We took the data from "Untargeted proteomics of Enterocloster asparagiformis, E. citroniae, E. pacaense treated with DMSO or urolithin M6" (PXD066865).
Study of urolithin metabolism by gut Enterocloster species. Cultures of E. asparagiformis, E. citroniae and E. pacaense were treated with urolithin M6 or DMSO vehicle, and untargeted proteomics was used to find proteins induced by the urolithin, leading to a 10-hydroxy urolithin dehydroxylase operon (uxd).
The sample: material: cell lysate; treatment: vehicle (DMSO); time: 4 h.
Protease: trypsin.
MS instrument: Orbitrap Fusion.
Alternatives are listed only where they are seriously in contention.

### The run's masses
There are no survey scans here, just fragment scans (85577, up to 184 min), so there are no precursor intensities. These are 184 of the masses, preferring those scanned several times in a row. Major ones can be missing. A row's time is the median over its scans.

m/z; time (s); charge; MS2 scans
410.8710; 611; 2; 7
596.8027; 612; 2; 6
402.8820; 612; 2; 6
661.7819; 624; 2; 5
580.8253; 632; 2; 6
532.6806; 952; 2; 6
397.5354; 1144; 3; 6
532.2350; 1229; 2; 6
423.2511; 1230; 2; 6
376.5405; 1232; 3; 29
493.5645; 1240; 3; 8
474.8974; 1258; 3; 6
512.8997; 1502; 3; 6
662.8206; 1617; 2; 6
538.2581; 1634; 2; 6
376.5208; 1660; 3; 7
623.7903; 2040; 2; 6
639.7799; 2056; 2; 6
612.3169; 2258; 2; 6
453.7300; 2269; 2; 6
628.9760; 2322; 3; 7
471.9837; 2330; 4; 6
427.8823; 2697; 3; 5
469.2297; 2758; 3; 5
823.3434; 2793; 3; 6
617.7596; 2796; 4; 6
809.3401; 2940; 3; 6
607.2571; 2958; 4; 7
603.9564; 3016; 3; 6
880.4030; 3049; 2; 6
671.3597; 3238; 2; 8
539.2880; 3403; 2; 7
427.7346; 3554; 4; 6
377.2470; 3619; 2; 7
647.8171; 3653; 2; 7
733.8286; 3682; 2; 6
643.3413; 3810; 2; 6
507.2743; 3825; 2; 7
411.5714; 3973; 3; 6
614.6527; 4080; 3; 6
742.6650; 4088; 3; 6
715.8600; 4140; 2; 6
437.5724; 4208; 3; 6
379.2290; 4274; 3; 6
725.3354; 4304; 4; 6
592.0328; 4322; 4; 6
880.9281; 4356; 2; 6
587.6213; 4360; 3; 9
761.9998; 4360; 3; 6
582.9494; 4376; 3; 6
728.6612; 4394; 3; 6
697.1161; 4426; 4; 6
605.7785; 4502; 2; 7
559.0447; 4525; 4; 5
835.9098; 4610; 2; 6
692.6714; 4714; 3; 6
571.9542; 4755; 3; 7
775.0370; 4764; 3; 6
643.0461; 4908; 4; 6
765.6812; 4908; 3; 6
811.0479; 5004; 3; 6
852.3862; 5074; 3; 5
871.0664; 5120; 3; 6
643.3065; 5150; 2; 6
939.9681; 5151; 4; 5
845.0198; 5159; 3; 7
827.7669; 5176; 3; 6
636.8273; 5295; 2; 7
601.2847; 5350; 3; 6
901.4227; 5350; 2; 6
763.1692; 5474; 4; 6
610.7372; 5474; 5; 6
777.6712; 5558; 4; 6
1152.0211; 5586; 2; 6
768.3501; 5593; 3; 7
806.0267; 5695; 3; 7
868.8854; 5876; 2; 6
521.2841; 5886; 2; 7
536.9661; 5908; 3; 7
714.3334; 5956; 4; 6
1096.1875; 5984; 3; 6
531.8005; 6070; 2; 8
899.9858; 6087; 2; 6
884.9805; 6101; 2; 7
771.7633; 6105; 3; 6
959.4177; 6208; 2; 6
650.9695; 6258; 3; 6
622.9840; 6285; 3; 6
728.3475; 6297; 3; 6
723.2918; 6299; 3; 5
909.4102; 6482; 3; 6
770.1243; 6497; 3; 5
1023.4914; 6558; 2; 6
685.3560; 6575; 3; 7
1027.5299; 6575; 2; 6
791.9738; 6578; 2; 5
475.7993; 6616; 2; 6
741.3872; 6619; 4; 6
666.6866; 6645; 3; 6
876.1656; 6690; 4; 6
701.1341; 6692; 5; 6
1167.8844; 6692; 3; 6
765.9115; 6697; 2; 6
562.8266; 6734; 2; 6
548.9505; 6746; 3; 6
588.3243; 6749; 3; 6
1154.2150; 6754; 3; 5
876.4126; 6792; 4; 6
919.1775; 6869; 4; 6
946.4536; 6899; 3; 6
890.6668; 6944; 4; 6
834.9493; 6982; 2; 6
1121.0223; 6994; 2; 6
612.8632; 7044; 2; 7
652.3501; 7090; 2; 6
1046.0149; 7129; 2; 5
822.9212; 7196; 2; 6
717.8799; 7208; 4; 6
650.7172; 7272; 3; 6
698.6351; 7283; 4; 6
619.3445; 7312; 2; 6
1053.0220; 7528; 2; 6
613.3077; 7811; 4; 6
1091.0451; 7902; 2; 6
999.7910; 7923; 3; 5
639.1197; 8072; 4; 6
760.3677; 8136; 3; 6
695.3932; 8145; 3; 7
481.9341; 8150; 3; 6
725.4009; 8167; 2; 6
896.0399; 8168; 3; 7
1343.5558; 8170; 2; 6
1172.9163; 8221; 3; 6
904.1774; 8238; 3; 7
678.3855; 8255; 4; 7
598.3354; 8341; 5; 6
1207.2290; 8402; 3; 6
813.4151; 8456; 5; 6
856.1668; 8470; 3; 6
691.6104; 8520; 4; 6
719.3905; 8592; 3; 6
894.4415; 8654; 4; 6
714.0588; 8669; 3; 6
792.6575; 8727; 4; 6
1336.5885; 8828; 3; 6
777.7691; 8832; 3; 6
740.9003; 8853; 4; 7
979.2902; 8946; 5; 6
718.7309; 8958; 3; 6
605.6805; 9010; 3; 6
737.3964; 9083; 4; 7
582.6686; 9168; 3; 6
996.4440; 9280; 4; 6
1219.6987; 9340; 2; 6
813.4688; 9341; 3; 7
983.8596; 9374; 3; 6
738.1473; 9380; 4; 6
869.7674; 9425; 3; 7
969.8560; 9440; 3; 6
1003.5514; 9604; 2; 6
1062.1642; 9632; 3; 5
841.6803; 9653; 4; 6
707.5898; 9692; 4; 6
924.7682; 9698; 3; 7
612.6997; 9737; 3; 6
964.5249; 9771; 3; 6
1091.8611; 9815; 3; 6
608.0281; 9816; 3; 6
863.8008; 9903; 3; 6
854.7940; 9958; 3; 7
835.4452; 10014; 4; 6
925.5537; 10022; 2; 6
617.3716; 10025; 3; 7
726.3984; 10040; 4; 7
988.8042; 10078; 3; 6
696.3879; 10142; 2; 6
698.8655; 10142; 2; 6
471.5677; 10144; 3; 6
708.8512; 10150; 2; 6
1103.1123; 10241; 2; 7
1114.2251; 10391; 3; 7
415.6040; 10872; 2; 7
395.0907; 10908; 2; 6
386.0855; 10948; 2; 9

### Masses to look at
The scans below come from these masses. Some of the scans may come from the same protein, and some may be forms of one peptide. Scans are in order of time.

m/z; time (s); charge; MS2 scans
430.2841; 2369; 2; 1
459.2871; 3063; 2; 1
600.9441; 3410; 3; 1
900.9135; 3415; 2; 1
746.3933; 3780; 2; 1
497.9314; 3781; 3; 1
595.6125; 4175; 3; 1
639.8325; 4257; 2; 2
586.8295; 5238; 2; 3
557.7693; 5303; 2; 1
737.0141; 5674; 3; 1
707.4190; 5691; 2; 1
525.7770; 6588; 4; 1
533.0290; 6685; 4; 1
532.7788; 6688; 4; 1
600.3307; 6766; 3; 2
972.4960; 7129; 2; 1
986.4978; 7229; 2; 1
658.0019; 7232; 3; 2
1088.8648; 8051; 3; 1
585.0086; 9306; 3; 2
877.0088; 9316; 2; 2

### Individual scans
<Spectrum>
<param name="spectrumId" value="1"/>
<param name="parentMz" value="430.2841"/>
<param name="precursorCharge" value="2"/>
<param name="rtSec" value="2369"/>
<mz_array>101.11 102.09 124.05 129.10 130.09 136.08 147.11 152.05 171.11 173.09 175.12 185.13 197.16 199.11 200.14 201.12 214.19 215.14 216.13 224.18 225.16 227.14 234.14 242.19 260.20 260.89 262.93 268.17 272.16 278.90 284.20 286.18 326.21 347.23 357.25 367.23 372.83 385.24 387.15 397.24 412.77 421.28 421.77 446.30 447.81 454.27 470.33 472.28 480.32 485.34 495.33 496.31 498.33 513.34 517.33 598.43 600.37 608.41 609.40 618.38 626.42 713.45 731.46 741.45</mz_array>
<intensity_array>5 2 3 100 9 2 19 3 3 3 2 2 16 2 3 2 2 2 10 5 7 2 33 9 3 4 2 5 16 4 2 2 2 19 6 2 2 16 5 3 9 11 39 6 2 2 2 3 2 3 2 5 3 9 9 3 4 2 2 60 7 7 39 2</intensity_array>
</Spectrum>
Annotation: 101.11 (a1), 129.10 (y1-H2O), 130.09 (y1-NH3), 147.11 (y1), 171.11 (internal AV), 173.09 (internal TA), 201.12 (internal IS), 214.19 (a2), 215.14 (y4-NH3++), 216.13 (y2-H2O), 224.18 (b2-H2O), 225.16 (b2-NH3), 234.14 (y2), 242.19 (b2), 268.17 (internal LTA-H2O), 272.16 (internal TAV), 284.20 (internal AVI), 286.18 (internal LTA), 326.21 (b3-NH3), 347.23 (y3), 385.24 (internal LTAV), 397.24 (b4-NH3), 421.28 (prec-H2O++), 421.77 (prec-NH3++), 446.30 (y4), 485.34 (a5), 495.33 (b5-H2O), 496.31 (b5-NH3), 513.34 (b5), 517.33 (y5), 598.43 (a6), 600.37 (y6-H2O), 608.41 (b6-H2O), 609.40 (b6-NH3), 618.38 (y6), 626.42 (b6), 713.45 (b7), 731.46 (y7)
Rank 1: KLTAVISK, probability 99%

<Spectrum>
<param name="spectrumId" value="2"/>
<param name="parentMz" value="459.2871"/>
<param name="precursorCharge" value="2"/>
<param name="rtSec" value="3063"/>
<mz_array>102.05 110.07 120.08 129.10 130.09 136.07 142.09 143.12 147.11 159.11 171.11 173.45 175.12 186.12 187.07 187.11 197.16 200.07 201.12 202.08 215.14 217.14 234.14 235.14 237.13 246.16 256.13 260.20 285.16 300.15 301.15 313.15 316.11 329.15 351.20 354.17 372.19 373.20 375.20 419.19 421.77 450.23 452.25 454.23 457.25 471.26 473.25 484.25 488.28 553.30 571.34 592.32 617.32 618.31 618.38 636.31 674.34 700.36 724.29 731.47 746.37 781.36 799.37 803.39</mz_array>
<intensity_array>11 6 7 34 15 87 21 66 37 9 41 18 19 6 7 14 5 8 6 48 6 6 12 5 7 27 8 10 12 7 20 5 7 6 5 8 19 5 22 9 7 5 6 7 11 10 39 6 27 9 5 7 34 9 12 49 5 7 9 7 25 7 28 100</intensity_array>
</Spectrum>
Annotation: 129.10 (y1-H2O), 130.09 (y1-NH3), 147.11 (y1), 159.11 (a1), 215.14 (y4-NH3++), 234.14 (y2), 571.34 (b5), 618.38 (y6), 731.47 (y7)
Rank 1: K(+58.01)LTAVISK, probability 40%

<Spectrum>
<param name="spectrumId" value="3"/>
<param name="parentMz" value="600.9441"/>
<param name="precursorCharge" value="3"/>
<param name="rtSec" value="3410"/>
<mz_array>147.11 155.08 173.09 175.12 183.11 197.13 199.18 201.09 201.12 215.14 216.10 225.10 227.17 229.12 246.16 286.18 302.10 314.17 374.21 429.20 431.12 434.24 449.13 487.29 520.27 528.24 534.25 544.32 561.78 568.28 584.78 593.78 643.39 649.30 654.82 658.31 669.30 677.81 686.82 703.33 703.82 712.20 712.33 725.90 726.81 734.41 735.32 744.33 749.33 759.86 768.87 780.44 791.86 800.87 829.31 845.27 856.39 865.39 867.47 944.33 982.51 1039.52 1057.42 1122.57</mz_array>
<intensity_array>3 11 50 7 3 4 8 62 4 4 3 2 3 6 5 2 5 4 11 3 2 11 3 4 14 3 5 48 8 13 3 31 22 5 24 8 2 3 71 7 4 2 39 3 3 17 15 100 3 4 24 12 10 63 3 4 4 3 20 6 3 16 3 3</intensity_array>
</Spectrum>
Annotation: 173.09 (a2), 175.12 (y1), 201.09 (b2), 201.12 (internal ID-CO), 225.10 (internal SH), 229.12 (internal ID), 246.16 (y2), 286.18 (a3), 302.10 (internal DGE), 314.17 (b3), 374.21 (y3), 429.20 (b4), 434.24 (y8++), 449.13 (internal DGEM(+15.99)), 487.29 (y4), 520.27 (y10++), 534.25 (y15+++), 544.32 (y5), 561.78 (y11-CH4SO++), 584.78 (y11-H2O++), 593.78 (y11++), 643.39 (y6), 649.30 (y12-H2O++), 654.82 (y13-CH4SO++), 658.31 (y12++), 677.81 (y13-H2O++), 686.82 (y13++), 712.33 (y14-CH4SO++), 735.32 (y14-H2O++), 744.33 (y14++), 768.87 (y15-CH4SO++), 780.44 (y7), 791.86 (y15-H2O++), 800.87 (y15++), 856.39 (y16-H2O++), 865.39 (y16++), 867.47 (y8), 982.51 (y9), 1039.52 (y10), 1122.57 (y11-CH4SO)
Rank 1: AEIDGEM(+15.99)GDSHVGLQAR, probability 99%

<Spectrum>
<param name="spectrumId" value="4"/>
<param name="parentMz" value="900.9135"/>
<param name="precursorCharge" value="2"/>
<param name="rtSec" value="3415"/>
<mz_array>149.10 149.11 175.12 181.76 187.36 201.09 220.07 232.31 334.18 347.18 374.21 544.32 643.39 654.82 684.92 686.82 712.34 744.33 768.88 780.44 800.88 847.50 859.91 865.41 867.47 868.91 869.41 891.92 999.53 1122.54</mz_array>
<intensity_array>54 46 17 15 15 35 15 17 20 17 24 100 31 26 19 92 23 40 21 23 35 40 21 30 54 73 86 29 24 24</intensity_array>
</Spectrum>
The same neutral mass as scan 3, at another charge and at about the same time. The peaks in common include that scan's y3, y5, y6, y7, y8, y13++, y14++ and y15++.
Annotation: 175.12 (y1), 201.09 (b2), 374.21 (y3), 544.32 (y5), 643.39 (y6), 686.82 (y13++), 744.33 (y14++), 780.44 (y7), 800.88 (y15++), 867.47 (y8), 868.91 (prec-CH4SO++), 869.41 (prec-CH4SO++ M+1), 891.92 (prec-H2O++)
Rank 1: AEIDGEM(+15.99)GDSHVGLQAR, probability 99%

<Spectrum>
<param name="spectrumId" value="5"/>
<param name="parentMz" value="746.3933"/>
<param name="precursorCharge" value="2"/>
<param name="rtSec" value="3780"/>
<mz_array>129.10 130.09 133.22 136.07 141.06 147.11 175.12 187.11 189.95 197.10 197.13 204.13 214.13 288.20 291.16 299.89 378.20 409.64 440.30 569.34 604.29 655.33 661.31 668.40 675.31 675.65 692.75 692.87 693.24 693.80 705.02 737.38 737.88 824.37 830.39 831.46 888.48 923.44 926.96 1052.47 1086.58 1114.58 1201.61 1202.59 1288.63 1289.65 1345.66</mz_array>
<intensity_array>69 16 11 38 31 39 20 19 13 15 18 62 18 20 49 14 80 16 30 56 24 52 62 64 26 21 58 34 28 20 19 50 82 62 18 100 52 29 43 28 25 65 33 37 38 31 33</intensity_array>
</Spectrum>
Annotation: 129.10 (y1-H2O), 130.09 (y1-NH3), 136.07 (Y immonium), 147.11 (y1), 187.11 (y2-NH3), 197.10 (b2-NH3), 204.13 (y2), 214.13 (b2), 291.16 (y3), 378.20 (y4), 440.30 (b4), 569.34 (b5), 604.29 (y6), 661.31 (y7), 668.40 (b6), 737.38 (prec-H2O++), 737.88 (prec-NH3++), 824.37 (y8), 831.46 (b7), 888.48 (b8), 923.44 (y9), 1052.47 (y10), 1086.58 (a10), 1114.58 (b10), 1201.61 (b11), 1288.63 (b12), 1345.66 (b13)
Rank 1: GRIIEVYGPESSGK, probability 99%

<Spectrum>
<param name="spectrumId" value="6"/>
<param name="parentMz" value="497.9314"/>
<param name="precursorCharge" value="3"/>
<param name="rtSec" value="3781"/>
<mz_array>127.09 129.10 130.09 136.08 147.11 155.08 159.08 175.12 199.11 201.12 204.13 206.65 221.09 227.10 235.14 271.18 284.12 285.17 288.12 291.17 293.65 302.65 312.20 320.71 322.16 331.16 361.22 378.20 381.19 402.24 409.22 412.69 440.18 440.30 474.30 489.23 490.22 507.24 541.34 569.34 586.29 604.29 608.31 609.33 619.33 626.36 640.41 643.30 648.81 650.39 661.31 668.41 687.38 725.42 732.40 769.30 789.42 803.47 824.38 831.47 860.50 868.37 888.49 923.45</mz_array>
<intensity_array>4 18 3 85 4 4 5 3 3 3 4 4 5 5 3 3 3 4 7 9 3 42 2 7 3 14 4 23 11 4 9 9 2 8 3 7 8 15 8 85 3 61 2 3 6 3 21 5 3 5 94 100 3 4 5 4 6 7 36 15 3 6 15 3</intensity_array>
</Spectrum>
The same neutral mass as scan 5, at another charge and at about the same time. Shared peaks include that scan's y1, y2, y3, y4, y6, y7, y8 and y9.
Annotation: 127.09 (internal GP-CO), 129.10 (y1-H2O), 130.09 (y1-NH3), 136.08 (Y immonium), 147.11 (y1), 155.08 (internal GP), 199.11 (internal PE-CO), 204.13 (y2), 221.09 (internal YG), 227.10 (internal PE), 284.12 (internal GPE), 285.17 (b5++), 291.17 (y3), 293.65 (y6-H2O++), 302.65 (y6++), 322.16 (y7-H2O++), 331.16 (y7++), 378.20 (y4), 412.69 (y8++), 440.30 (b4), 489.23 (y5-H2O), 507.24 (y5), 541.34 (a5), 569.34 (b5), 586.29 (y6-H2O), 604.29 (y6), 640.41 (a6), 643.30 (y7-H2O), 650.39 (b6-H2O), 661.31 (y7), 668.41 (b6), 803.47 (a7), 824.38 (y8), 831.47 (b7), 860.50 (a8), 888.49 (b8), 923.45 (y9)
Rank 1: GRIIEVYGPESSGK, probability 99%

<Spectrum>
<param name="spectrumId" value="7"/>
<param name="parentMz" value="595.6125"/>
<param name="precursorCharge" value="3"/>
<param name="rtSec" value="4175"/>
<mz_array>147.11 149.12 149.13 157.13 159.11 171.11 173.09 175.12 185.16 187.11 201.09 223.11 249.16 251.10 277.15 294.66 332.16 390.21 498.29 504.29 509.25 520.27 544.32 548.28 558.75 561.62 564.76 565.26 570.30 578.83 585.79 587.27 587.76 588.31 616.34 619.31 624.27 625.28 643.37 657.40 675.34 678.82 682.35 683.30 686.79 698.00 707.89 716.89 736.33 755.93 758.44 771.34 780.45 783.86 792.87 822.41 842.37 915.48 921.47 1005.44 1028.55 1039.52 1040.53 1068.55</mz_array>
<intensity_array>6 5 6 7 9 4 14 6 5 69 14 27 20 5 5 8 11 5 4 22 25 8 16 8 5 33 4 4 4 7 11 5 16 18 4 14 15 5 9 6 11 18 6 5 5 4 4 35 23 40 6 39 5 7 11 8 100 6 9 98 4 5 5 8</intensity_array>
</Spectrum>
Against scan 3, this peptide measures about 15.99 Da lighter. Shared peaks include scan 3's b2, y1, y5, y7, y10 and y10++. Shifted by that mass, divided by the ion's charge: that scan's y11++ to 585.79, y13++ to 678.82, y14++ to 736.33, y15++ to 792.87.
Annotation: 173.09 (a2), 175.12 (y1), 201.09 (b2), 520.27 (y10++), 544.32 (y5), 585.79 (y11++), 678.82 (y13++), 736.33 (y14++), 780.45 (y7), 783.86 (y15-H2O++), 792.87 (y15++), 1039.52 (y10), 1040.53 (y10 M+1)
Rank 1: AEIDGEMGDSHVGLQAR, probability 90%

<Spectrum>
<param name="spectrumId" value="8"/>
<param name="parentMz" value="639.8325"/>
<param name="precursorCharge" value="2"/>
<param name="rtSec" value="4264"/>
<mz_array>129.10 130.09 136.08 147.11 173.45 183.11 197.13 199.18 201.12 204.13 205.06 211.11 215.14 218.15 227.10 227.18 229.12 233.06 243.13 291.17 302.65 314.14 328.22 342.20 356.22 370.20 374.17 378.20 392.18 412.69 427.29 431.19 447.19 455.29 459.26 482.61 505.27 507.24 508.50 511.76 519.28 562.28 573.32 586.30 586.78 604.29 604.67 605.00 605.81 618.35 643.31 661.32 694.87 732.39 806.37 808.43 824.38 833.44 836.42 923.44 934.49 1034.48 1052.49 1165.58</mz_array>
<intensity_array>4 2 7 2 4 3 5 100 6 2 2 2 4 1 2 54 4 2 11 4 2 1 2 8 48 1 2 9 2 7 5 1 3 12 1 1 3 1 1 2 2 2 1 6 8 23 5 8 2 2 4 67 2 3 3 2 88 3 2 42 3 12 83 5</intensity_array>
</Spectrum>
Relative to scan 5, the neutral mass is about 213.12 Da lighter. Shared peaks include scan 5's y2, y3, y4, y6, y7, y8, y9 and y10. Shifted by that mass: scan 5's b4 to 227.18 (b2 here), b5 to 356.22 (b3 here), b6 to 455.29 (b4 here), b7 to 618.35 (b5 here).
Annotation: 129.10 (y1-H2O), 130.09 (y1-NH3), 136.08 (Y immonium), 147.11 (y1), 199.18 (a2), 201.12 (internal EV-CO), 204.13 (y2), 211.11 (internal EV-H2O), 215.14 (internal IE-CO), 227.10 (internal PE), 227.18 (b2), 229.12 (internal EV), 243.13 (internal IE), 291.17 (y3), 302.65 (y6++), 314.14 (internal PES), 328.22 (a3), 342.20 (internal IEV), 356.22 (b3), 374.17 (internal EVY-H2O), 378.20 (y4), 392.18 (internal EVY), 412.69 (y8++), 427.29 (a4), 447.19 (internal YGPE), 455.29 (b4), 505.27 (internal IEVY), 507.24 (y5), 604.29 (y6), 618.35 (b5), 643.31 (y7-H2O), 661.32 (y7), 806.37 (y8-H2O), 824.38 (y8), 923.44 (y9), 1034.48 (y10-H2O), 1052.49 (y10), 1165.58 (y11)
Rank 1: IIEVYGPESSGK, probability 99%

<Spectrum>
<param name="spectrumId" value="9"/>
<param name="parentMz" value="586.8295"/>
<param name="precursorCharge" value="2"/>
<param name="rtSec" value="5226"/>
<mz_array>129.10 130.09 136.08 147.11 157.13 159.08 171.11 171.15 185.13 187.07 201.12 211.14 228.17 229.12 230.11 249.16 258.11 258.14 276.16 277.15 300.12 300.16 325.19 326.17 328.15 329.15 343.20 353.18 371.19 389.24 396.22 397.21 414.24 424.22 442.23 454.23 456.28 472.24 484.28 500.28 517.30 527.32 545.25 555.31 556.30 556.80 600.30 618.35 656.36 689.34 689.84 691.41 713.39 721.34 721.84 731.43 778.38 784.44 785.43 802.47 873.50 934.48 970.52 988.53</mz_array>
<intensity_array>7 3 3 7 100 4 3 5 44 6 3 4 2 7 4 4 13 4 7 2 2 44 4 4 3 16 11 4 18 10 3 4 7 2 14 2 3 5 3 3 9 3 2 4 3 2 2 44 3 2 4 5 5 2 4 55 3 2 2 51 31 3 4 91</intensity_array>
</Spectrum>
Annotation: 129.10 (y1-H2O), 130.09 (y1-NH3), 147.11 (y1), 157.13 (a2), 159.08 (internal DA-CO), 185.13 (b2), 187.07 (internal DA), 201.12 (internal LD-CO), 229.12 (internal LD), 230.11 (internal TQ), 258.11 (internal DAA), 258.14 (y2-H2O), 276.16 (y2), 300.16 (b3), 343.20 (a4), 353.18 (b4-H2O), 371.19 (b4), 389.24 (y3), 414.24 (a5), 424.22 (b5-H2O), 442.23 (b5), 456.28 (internal LTQI), 472.24 (internal TQIE), 517.30 (y4), 527.32 (a6), 555.31 (b6), 618.35 (y5), 656.36 (b7), 731.43 (y6), 785.43 (y7-NH3), 802.47 (y7), 873.50 (y8), 970.52 (y9-H2O), 988.53 (y9)
Rank 1: ALDAALTQIEK, probability 99%

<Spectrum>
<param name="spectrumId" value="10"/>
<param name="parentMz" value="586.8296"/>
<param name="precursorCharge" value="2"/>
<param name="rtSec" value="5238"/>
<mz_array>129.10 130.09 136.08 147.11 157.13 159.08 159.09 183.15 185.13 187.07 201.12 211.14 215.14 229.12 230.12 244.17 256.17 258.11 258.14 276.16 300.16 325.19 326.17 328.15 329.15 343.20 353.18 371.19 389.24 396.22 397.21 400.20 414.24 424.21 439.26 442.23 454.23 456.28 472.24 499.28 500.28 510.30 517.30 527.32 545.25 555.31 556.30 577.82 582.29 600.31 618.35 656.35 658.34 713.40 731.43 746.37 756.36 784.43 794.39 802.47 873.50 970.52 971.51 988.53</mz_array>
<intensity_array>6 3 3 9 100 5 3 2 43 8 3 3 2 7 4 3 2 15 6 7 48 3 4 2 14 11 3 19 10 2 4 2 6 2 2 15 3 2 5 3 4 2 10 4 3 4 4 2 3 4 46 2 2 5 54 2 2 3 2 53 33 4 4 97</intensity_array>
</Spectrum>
The same precursor as scan 9 and at about the same time. Recurring here: that scan's y2, y3, y4, y5, y6, y7, y8 and y9.
Annotation: 129.10 (y1-H2O), 130.09 (y1-NH3), 147.11 (y1), 157.13 (a2), 159.08 (internal DA-CO), 185.13 (b2), 187.07 (internal DA), 201.12 (internal LD-CO), 215.14 (internal LT), 229.12 (internal LD), 230.12 (internal TQ), 256.17 (internal AAL), 258.11 (internal DAA), 258.14 (y2-H2O), 276.16 (y2), 300.16 (b3), 343.20 (a4), 353.18 (b4-H2O), 371.19 (b4), 389.24 (y3), 414.24 (a5), 442.23 (b5), 456.28 (internal LTQI), 472.24 (internal TQIE), 499.28 (y4-H2O), 500.28 (y4-NH3), 517.30 (y4), 527.32 (a6), 555.31 (b6), 577.82 (prec-H2O++), 618.35 (y5), 731.43 (y6), 802.47 (y7), 873.50 (y8), 970.52 (y9-H2O), 971.51 (y9-NH3), 988.53 (y9)
Rank 1: ALDAALTQIEK, probability 99%

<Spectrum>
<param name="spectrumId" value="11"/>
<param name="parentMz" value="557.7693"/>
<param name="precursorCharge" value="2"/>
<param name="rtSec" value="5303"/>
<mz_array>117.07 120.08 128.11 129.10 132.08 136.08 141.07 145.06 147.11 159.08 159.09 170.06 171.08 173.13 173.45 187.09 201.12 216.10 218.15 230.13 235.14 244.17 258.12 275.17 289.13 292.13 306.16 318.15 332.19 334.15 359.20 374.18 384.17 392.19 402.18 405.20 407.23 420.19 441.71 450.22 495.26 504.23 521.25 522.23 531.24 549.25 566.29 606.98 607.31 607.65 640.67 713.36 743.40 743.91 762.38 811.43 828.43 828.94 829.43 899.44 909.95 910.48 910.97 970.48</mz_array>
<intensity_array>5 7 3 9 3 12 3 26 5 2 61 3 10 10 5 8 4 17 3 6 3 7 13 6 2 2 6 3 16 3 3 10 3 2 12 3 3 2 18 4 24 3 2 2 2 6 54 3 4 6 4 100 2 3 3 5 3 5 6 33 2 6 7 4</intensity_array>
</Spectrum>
Annotation: 117.07 (a2), 120.08 (F immonium), 129.10 (y1-H2O), 136.08 (Y immonium), 145.06 (b2), 147.11 (y1), 159.09 (W immonium), 201.12 (y2-NH3), 216.10 (b3), 218.15 (y2), 230.13 (internal AW-CO), 258.12 (internal AW), 275.17 (y3), 292.13 (internal AYG), 306.16 (internal WF-CO), 332.19 (y4), 334.15 (internal WF), 374.18 (a4), 384.17 (b4-H2O), 402.18 (b4), 441.71 (y8-NH3++), 450.22 (y8++), 495.26 (y5), 521.25 (a5), 549.25 (b5), 566.29 (y6), 713.36 (y7), 899.44 (y8), 970.48 (y9)
Rank 1: SGAWFAYGGAK, probability 99%

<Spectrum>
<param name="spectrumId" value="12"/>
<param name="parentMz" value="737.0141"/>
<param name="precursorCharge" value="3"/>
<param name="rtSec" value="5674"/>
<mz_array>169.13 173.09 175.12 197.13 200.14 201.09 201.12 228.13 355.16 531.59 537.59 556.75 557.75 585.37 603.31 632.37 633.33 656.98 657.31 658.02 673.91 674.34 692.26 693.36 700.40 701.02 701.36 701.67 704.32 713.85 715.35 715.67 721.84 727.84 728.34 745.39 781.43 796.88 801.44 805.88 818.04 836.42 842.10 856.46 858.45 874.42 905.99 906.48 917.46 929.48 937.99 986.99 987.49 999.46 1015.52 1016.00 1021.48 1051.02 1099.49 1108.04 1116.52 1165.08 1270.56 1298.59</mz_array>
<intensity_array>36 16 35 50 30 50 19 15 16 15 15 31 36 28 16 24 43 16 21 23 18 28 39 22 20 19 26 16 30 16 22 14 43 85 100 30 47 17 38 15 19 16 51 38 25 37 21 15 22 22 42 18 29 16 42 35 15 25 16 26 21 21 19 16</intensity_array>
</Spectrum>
Annotation: 200.14 (y2-H2O), 201.12 (y2-NH3), 603.31 (y6), 633.33 (b5), 657.31 (y7-NH3), 674.34 (y7), 745.39 (y8), 858.45 (b8), 874.42 (y9), 987.49 (b9), 1099.49 (b10-NH3), 1116.52 (b10)
Rank 1: ARYELPGAEEAM(+15.99)EAAENAAAK picked at isotope +1, probability 90%

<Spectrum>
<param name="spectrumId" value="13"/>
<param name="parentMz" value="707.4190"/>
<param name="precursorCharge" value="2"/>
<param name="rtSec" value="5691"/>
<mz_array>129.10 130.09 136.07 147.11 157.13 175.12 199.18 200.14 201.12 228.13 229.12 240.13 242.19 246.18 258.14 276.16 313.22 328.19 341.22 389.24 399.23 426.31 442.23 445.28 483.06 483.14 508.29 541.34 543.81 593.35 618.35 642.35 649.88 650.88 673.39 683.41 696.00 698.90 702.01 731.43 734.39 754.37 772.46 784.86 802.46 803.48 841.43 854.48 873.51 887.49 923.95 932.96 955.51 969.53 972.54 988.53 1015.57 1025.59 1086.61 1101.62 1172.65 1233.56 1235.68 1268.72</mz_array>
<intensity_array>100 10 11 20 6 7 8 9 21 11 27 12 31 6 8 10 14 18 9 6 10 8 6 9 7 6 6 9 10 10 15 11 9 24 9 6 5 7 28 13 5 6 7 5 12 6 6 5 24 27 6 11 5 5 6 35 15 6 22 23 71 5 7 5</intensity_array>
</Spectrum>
Compared with scan 10, this peptide measures about 241.18 Da heavier. The peaks in common include that scan's y1, y2, y3, y5, y6, y7, y8 and y9. Shifted by that mass: that scan's b2 to 426.31 (b4 here), b3 to 541.34 (b5 here), b5 to 683.41 (b7 here).
Annotation: 129.10 (y1-H2O), 130.09 (y1-NH3), 147.11 (y1), 200.14 (internal KA), 201.12 (internal LD-CO), 229.12 (internal LD), 242.19 (b2), 258.14 (y2-H2O), 276.16 (y2), 313.22 (b3), 389.24 (y3), 426.31 (b4), 541.34 (b5), 618.35 (y5), 642.35 (y12-NH3++), 650.88 (y12++), 683.41 (b7), 698.90 (prec-NH3++), 731.43 (y6), 802.46 (y7), 873.51 (y8), 988.53 (y9), 1025.59 (b10), 1101.62 (y10), 1172.65 (y11)
Rank 1: LKALDAALTQIEK, probability 99%

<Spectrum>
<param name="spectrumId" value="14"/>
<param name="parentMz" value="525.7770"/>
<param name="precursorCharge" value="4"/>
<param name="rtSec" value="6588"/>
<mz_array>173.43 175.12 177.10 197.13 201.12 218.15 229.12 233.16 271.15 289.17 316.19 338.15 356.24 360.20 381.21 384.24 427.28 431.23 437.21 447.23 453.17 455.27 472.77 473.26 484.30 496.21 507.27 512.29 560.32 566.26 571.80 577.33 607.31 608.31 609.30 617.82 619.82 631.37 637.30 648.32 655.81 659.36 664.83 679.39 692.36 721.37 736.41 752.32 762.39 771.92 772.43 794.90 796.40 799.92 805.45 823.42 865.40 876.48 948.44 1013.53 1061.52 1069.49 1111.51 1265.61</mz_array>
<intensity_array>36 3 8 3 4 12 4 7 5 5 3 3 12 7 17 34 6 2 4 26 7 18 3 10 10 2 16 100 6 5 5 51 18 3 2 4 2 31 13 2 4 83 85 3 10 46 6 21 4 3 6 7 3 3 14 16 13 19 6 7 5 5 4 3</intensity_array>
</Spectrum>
Annotation: 197.13 (internal PV), 201.12 (y2-NH3), 218.15 (y2), 229.12 (internal ID), 271.15 (b3), 289.17 (y5++), 338.15 (internal AEH), 356.24 (a4), 381.21 (y3), 384.24 (b4), 427.28 (a5), 431.23 (internal PVYA), 437.21 (internal HALD), 453.17 (internal DAEH), 455.27 (b5), 484.30 (a6), 507.27 (y9++), 512.29 (b6), 571.80 (y10++), 577.33 (y5), 607.31 (y11++), 631.37 (a7), 659.36 (b7), 664.83 (y12++), 692.36 (y6), 721.37 (y13++), 762.39 (b15++), 794.90 (y14++), 805.45 (y7), 823.42 (y15++), 876.48 (y8)
Rank 1: RGGIAGFIDAEHALDPVYAK, probability 99%

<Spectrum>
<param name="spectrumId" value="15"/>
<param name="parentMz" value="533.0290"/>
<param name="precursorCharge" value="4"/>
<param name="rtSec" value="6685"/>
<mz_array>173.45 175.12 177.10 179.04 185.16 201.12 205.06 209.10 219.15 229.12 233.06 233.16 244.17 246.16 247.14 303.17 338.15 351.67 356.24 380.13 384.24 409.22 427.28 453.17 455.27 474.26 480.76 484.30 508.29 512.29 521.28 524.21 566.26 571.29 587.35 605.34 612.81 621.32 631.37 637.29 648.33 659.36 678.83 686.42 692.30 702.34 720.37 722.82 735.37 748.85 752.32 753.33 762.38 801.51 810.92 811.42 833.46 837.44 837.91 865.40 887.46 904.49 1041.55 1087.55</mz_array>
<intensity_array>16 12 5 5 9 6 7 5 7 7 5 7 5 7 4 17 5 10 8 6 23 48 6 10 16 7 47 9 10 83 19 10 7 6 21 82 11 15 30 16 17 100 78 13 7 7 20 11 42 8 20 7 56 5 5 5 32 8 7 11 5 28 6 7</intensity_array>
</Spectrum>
Annotation: 175.12 (y1), 201.12 (internal ID-CO), 209.10 (internal HA), 229.12 (internal ID), 246.16 (y2), 303.17 (y5++), 338.15 (internal AEH), 356.24 (a4), 384.24 (b4), 409.22 (y3), 427.28 (a5), 453.17 (internal DAEH), 455.27 (b5), 484.30 (a6), 508.29 (y4), 512.29 (b6), 521.28 (y9++), 605.34 (y5), 612.81 (b12++), 621.32 (y11++), 631.37 (a7), 648.33 (b13++), 659.36 (b7), 678.83 (y12++), 720.37 (y6), 735.37 (y13++), 762.38 (b15++), 810.92 (b16++), 811.42 (b16++ M+1), 904.49 (y8), 1041.55 (y9), 1087.55 (b11)
Rank 1: RGGIAGFIDAEHALDPVYAR picked at isotope +1, probability 99%

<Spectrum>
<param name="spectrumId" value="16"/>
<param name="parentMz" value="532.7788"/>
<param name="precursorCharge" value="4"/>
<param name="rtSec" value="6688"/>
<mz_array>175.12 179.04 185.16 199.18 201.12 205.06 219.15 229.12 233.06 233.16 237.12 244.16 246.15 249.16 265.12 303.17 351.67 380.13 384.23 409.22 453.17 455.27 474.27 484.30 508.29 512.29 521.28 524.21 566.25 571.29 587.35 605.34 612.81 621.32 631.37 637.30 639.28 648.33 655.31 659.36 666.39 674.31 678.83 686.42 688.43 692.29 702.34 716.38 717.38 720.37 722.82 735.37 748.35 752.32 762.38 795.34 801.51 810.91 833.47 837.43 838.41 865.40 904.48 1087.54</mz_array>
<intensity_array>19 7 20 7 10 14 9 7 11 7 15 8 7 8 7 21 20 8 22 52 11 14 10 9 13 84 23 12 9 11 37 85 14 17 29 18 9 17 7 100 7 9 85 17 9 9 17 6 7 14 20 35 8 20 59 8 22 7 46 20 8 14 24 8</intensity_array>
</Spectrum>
Annotation: 175.12 (y1), 201.12 (internal ID-CO), 229.12 (internal ID), 246.15 (y2), 303.17 (y5++), 384.23 (b4), 409.22 (y3), 453.17 (internal DAEH), 455.27 (b5), 484.30 (a6), 508.29 (y4), 512.29 (b6), 521.28 (y9++), 605.34 (y5), 612.81 (b12++), 621.32 (y11++), 631.37 (a7), 648.33 (b13++), 659.36 (b7), 678.83 (y12++), 720.37 (y6), 735.37 (y13++), 762.38 (b15++), 810.91 (b16++), 904.48 (y8), 1087.54 (b11)
Rank 1: RGGIAGFIDAEHALDPVYAR, probability 99%

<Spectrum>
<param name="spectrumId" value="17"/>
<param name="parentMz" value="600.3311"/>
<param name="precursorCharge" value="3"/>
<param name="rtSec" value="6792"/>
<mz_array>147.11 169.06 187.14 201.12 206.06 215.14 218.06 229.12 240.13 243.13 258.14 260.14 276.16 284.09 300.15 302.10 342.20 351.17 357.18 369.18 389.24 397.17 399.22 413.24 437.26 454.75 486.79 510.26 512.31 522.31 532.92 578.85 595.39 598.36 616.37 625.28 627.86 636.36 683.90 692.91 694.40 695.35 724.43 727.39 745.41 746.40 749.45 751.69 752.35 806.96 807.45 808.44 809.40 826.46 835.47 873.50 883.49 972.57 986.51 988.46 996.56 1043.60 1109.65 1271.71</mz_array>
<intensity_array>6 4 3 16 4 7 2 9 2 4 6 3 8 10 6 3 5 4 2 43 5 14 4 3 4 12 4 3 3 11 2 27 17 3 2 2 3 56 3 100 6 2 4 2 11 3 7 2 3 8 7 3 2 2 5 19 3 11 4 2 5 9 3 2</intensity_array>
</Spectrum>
Annotation: 147.11 (y1), 169.06 (b2-H2O), 201.12 (internal DI-CO), 215.14 (internal IE-CO), 229.12 (internal DI), 243.13 (internal IE), 258.14 (y2-H2O), 276.16 (y2), 284.09 (b3-H2O), 300.15 (internal DLA), 302.10 (b3), 342.20 (internal DIL), 357.18 (internal ENI), 389.24 (y3), 397.17 (b4-H2O), 399.22 (internal GDIL), 413.24 (internal LDLA), 437.26 (y7++), 486.79 (y8++), 510.26 (b5-H2O), 522.31 (y9++), 578.85 (y10++), 598.36 (y5-H2O), 616.37 (y5), 625.28 (b6-H2O), 627.86 (y11-NH3++), 636.36 (y11++), 683.90 (y12-H2O++), 692.91 (y12++), 745.41 (y6), 749.45 (y13++), 806.96 (y14++), 809.40 (b8-H2O), 835.47 (y15++), 873.50 (y7), 972.57 (y8), 1043.60 (y9), 1271.71 (y11)
Rank 1: EGDILDLAVKENIIEK, probability 99%

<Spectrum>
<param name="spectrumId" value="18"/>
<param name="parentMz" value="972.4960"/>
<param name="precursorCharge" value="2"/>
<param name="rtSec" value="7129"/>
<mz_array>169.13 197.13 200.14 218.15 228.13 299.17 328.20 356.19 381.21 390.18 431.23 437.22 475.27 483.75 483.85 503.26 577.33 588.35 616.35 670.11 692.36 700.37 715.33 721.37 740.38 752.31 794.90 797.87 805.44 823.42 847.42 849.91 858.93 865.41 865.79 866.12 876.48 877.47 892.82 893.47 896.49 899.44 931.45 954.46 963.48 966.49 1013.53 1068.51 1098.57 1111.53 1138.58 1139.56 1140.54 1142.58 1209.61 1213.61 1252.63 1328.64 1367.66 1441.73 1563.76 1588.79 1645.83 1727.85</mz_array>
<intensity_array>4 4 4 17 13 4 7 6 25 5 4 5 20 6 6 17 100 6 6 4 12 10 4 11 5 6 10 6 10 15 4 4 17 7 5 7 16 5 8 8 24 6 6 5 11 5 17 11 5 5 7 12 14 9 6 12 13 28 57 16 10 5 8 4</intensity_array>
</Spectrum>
Compared with scan 14, the neutral mass is about 156.10 Da lighter. Recurring here: that scan's y3, y5, y6, y7, y8, y13++, y14++ and y15++. Moved by the same mass: scan 14's b4 to 228.13 (b3 here), b5 to 299.17 (b4 here), b6 to 356.19 (b5 here), b7 to 503.26 (b6 here).
Annotation: 169.13 (internal PV-CO), 197.13 (internal PV), 200.14 (a3), 218.15 (y2), 228.13 (b3), 299.17 (b4), 328.20 (a5), 356.19 (b5), 381.21 (y3), 431.23 (internal PVYA), 437.22 (internal HALD), 475.27 (a6), 503.26 (b6), 577.33 (y5), 588.35 (a7), 616.35 (b7), 692.36 (y6), 721.37 (y13++), 794.90 (y14++), 805.44 (y7), 823.42 (y15++), 858.93 (y16++), 876.48 (y8), 899.44 (b18++), 931.45 (b10), 963.48 (prec-H2O++), 1013.53 (y9), 1068.51 (b11), 1139.56 (b12), 1142.58 (y10), 1213.61 (y11), 1252.63 (b13), 1328.64 (y12), 1367.66 (b14), 1441.73 (y13), 1563.76 (b16), 1588.79 (y14), 1645.83 (y15)
Rank 1: GGIAGFIDAEHALDPVYAK, probability 99%

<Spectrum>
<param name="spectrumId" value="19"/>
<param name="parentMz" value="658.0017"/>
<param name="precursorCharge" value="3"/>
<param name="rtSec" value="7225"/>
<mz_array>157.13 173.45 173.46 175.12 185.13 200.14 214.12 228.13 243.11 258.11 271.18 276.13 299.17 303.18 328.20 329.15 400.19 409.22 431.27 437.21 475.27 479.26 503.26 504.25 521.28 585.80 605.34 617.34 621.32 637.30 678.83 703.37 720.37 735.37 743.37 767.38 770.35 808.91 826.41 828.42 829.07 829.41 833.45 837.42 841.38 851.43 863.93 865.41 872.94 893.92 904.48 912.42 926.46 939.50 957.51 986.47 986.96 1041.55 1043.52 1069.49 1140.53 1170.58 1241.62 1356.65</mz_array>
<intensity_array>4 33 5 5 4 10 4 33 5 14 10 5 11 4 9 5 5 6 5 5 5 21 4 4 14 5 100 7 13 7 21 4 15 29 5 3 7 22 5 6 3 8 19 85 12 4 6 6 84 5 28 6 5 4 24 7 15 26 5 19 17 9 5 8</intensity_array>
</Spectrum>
Relative to scan 16, this peptide measures about 156.10 Da lighter. Shared peaks include scan 16's y5, y5++, y6, y8, y9++, y11++, y12++ and y13++. Shifted by that mass: scan 16's b4 to 228.13 (b3 here), b5 to 299.17 (b4 here), b7 to 503.26 (b6 here).
Annotation: 157.13 (internal IA-CO), 175.12 (y1), 185.13 (internal IA), 200.14 (a3), 228.13 (b3), 271.18 (a4), 276.13 (internal AGF), 299.17 (b4), 303.18 (y5++), 409.22 (y3), 437.21 (internal HALD), 475.27 (a6), 503.26 (b6), 521.28 (y9++), 585.80 (y10++), 605.34 (y5), 621.32 (y11++), 678.83 (y12++), 720.37 (y6), 735.37 (y13++), 808.91 (y14++), 828.42 (y15-H2O++), 833.45 (y7), 837.42 (y15++), 863.93 (b17++), 872.94 (y16++), 904.48 (y8), 1041.55 (y9), 1170.58 (y10), 1241.62 (y11), 1356.65 (y12)
Rank 1: GGIAGFIDAEHALDPVYAR, probability 99%

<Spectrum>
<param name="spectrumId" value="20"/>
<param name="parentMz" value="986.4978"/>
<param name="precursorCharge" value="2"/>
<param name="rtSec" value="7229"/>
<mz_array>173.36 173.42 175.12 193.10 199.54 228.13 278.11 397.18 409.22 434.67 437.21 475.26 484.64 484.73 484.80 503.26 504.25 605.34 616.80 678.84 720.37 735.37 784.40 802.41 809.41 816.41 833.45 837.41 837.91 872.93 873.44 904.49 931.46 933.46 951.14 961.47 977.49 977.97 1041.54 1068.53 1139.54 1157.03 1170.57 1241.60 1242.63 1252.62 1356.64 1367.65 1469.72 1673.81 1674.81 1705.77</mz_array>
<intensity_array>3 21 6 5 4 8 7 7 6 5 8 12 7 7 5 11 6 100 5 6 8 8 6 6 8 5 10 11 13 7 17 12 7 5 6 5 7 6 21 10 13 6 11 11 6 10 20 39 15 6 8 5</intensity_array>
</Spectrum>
The same neutral mass as scan 19, at another charge and at about the same time. The peaks in common include that scan's y9, y10, y11, y12, y12++, y13++, y15++ and y16++.
Annotation: 175.12 (y1), 228.13 (b3), 409.22 (y3), 437.21 (internal HALD), 475.26 (a6), 503.26 (b6), 605.34 (y5), 678.84 (y12++), 720.37 (y6), 735.37 (y13++), 784.40 (b9-H2O), 802.41 (b9), 816.41 (y7-NH3), 833.45 (y7), 837.41 (y15++), 837.91 (y15++ M+1), 872.93 (y16++), 904.49 (y8), 931.46 (b10), 977.49 (prec-H2O++), 977.97 (prec-NH3++), 1041.54 (y9), 1068.53 (b11), 1139.54 (b12), 1170.57 (y10), 1241.60 (y11), 1252.62 (b13), 1356.64 (y12), 1367.65 (b14), 1469.72 (y13), 1673.81 (y15), 1674.81 (y15 M+1)
Rank 1: GGIAGFIDAEHALDPVYAR, probability 99%

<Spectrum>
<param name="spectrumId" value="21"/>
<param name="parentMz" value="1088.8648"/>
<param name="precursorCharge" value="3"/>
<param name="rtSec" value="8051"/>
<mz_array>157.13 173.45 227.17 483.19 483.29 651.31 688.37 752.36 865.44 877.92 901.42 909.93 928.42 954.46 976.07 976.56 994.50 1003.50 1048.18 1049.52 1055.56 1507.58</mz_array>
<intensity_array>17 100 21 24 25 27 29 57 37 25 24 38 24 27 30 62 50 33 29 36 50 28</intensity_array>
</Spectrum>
Annotation: 651.31 (y5), 688.37 (y6-CH4SO), 752.36 (y6), 865.44 (y7), 901.42 (y16-NH3++), 909.93 (y16++)
Rank 1: NIGVDIDNLYISQPDNGEQALEITETM(+15.99)VR picked at isotope +1, probability 60%

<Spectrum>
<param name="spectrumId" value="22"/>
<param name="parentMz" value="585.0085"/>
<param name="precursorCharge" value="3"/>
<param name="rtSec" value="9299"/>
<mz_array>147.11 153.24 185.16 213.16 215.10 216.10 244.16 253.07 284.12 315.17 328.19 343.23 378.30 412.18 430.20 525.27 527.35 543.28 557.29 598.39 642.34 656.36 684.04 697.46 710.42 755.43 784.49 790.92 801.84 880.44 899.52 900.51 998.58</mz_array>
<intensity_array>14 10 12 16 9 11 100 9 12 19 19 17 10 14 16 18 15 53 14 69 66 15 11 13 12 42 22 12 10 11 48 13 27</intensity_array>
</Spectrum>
Annotation: 147.11 (y1), 185.16 (internal IV-CO), 213.16 (internal IV), 215.10 (internal VD), 216.10 (b3), 244.16 (y2), 315.17 (b4), 328.19 (internal VDI), 343.23 (y3), 412.18 (b5-H2O), 525.27 (b6-H2O), 527.35 (y5), 543.28 (b6), 598.39 (y6), 642.34 (b7), 697.46 (y7), 755.43 (b8), 784.49 (y8), 899.52 (y9), 998.58 (y10)
Rank 1: SGAVDIVIVDSVAALVPK, probability 99%

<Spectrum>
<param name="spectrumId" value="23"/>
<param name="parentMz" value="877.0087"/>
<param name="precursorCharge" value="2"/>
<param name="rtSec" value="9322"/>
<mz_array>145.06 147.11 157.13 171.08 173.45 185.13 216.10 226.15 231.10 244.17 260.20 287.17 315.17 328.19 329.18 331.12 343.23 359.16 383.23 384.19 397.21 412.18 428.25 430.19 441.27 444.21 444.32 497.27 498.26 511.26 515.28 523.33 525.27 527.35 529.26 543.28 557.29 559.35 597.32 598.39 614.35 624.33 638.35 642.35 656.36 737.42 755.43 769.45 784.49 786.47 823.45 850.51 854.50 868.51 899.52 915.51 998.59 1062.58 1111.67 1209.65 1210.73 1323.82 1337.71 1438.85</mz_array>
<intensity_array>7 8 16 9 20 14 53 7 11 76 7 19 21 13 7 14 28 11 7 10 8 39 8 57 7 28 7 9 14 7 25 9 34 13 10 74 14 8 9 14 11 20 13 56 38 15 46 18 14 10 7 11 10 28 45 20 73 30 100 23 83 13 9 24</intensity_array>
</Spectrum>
Same neutral mass as scan 22, in a different charge state and at about the same time. Shared peaks include that scan's y1, y2, y3, y5, y6, y8, y9 and y10.
Annotation: 145.06 (b2), 147.11 (y1), 216.10 (b3), 226.15 (y2-H2O), 244.17 (y2), 287.17 (a4), 315.17 (b4), 328.19 (internal VDI), 343.23 (y3), 412.18 (b5-H2O), 430.19 (b5), 441.27 (internal DIVI), 515.28 (a6), 525.27 (b6-H2O), 527.35 (y5), 543.28 (b6), 598.39 (y6), 614.35 (a7), 624.33 (b7-H2O), 642.35 (b7), 737.42 (b8-H2O), 755.43 (b8), 784.49 (y8), 854.50 (b9), 899.52 (y9), 998.59 (y10), 1111.67 (y11), 1210.73 (y12), 1323.82 (y13), 1438.85 (y14)
Rank 1: SGAVDIVIVDSVAALVPK, probability 99%
Likely co-fragmented peptide: AITEQFFENIDALLK [z=2] - 185.13 (b2), 260.20 (y2), 444.32 (y4), 559.35 (y5), 786.47 (y7), 915.51 (y8), 1062.58 (y9), 1209.65 (y10), 1337.71 (y11)

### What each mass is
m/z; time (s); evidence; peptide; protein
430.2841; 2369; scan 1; KLTAVISK; recA
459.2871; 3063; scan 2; K(+58.01)LTAVISK (only a guess); recA, if the peptide is right
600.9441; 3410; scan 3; AEIDGEM(+15.99)GDSHVGLQAR; recA
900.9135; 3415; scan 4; AEIDGEM(+15.99)GDSHVGLQAR; recA
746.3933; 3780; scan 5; GRIIEVYGPESSGK; recA
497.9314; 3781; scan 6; GRIIEVYGPESSGK; recA
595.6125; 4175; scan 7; AEIDGEMGDSHVGLQAR; recA
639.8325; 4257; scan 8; IIEVYGPESSGK; recA
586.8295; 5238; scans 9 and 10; ALDAALTQIEK; recA
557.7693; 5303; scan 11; SGAWFAYGGAK; a variant or close relative of recA
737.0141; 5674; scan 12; ARYELPGAEEAM(+15.99)EAAENAAAK picked at isotope +1; a variant or close relative of recA
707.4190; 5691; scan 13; LKALDAALTQIEK; recA
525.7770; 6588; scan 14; RGGIAGFIDAEHALDPVYAK; recA
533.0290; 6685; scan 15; RGGIAGFIDAEHALDPVYAR picked at isotope +1; a variant or close relative of recA
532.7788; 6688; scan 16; RGGIAGFIDAEHALDPVYAR; a variant or close relative of recA
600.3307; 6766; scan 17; EGDILDLAVKENIIEK; a variant or close relative of recA
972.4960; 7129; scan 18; GGIAGFIDAEHALDPVYAK; recA
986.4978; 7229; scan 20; GGIAGFIDAEHALDPVYAR; a variant or close relative of recA
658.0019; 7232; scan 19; GGIAGFIDAEHALDPVYAR; a variant or close relative of recA
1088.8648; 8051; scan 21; NIGVDIDNLYISQPDNGEQALEITETM(+15.99)VR picked at isotope +1 (uncertain); recA, if the peptide is right
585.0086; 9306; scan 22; SGAVDIVIVDSVAALVPK; recA
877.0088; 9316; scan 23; SGAVDIVIVDSVAALVPK; recA

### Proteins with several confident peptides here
- Scans 1, 3, 4, 5, 6, 7, 8, 9, 10, 11, 12, 13, 14, 15, 16, 17, 18, 19, 20, 22 and 23: 14 peptides of Protein RecA (recA, A0ABV1D8F6, Enterocloster hominis) or of its close relatives. Scans 2 and 21 may belong here too.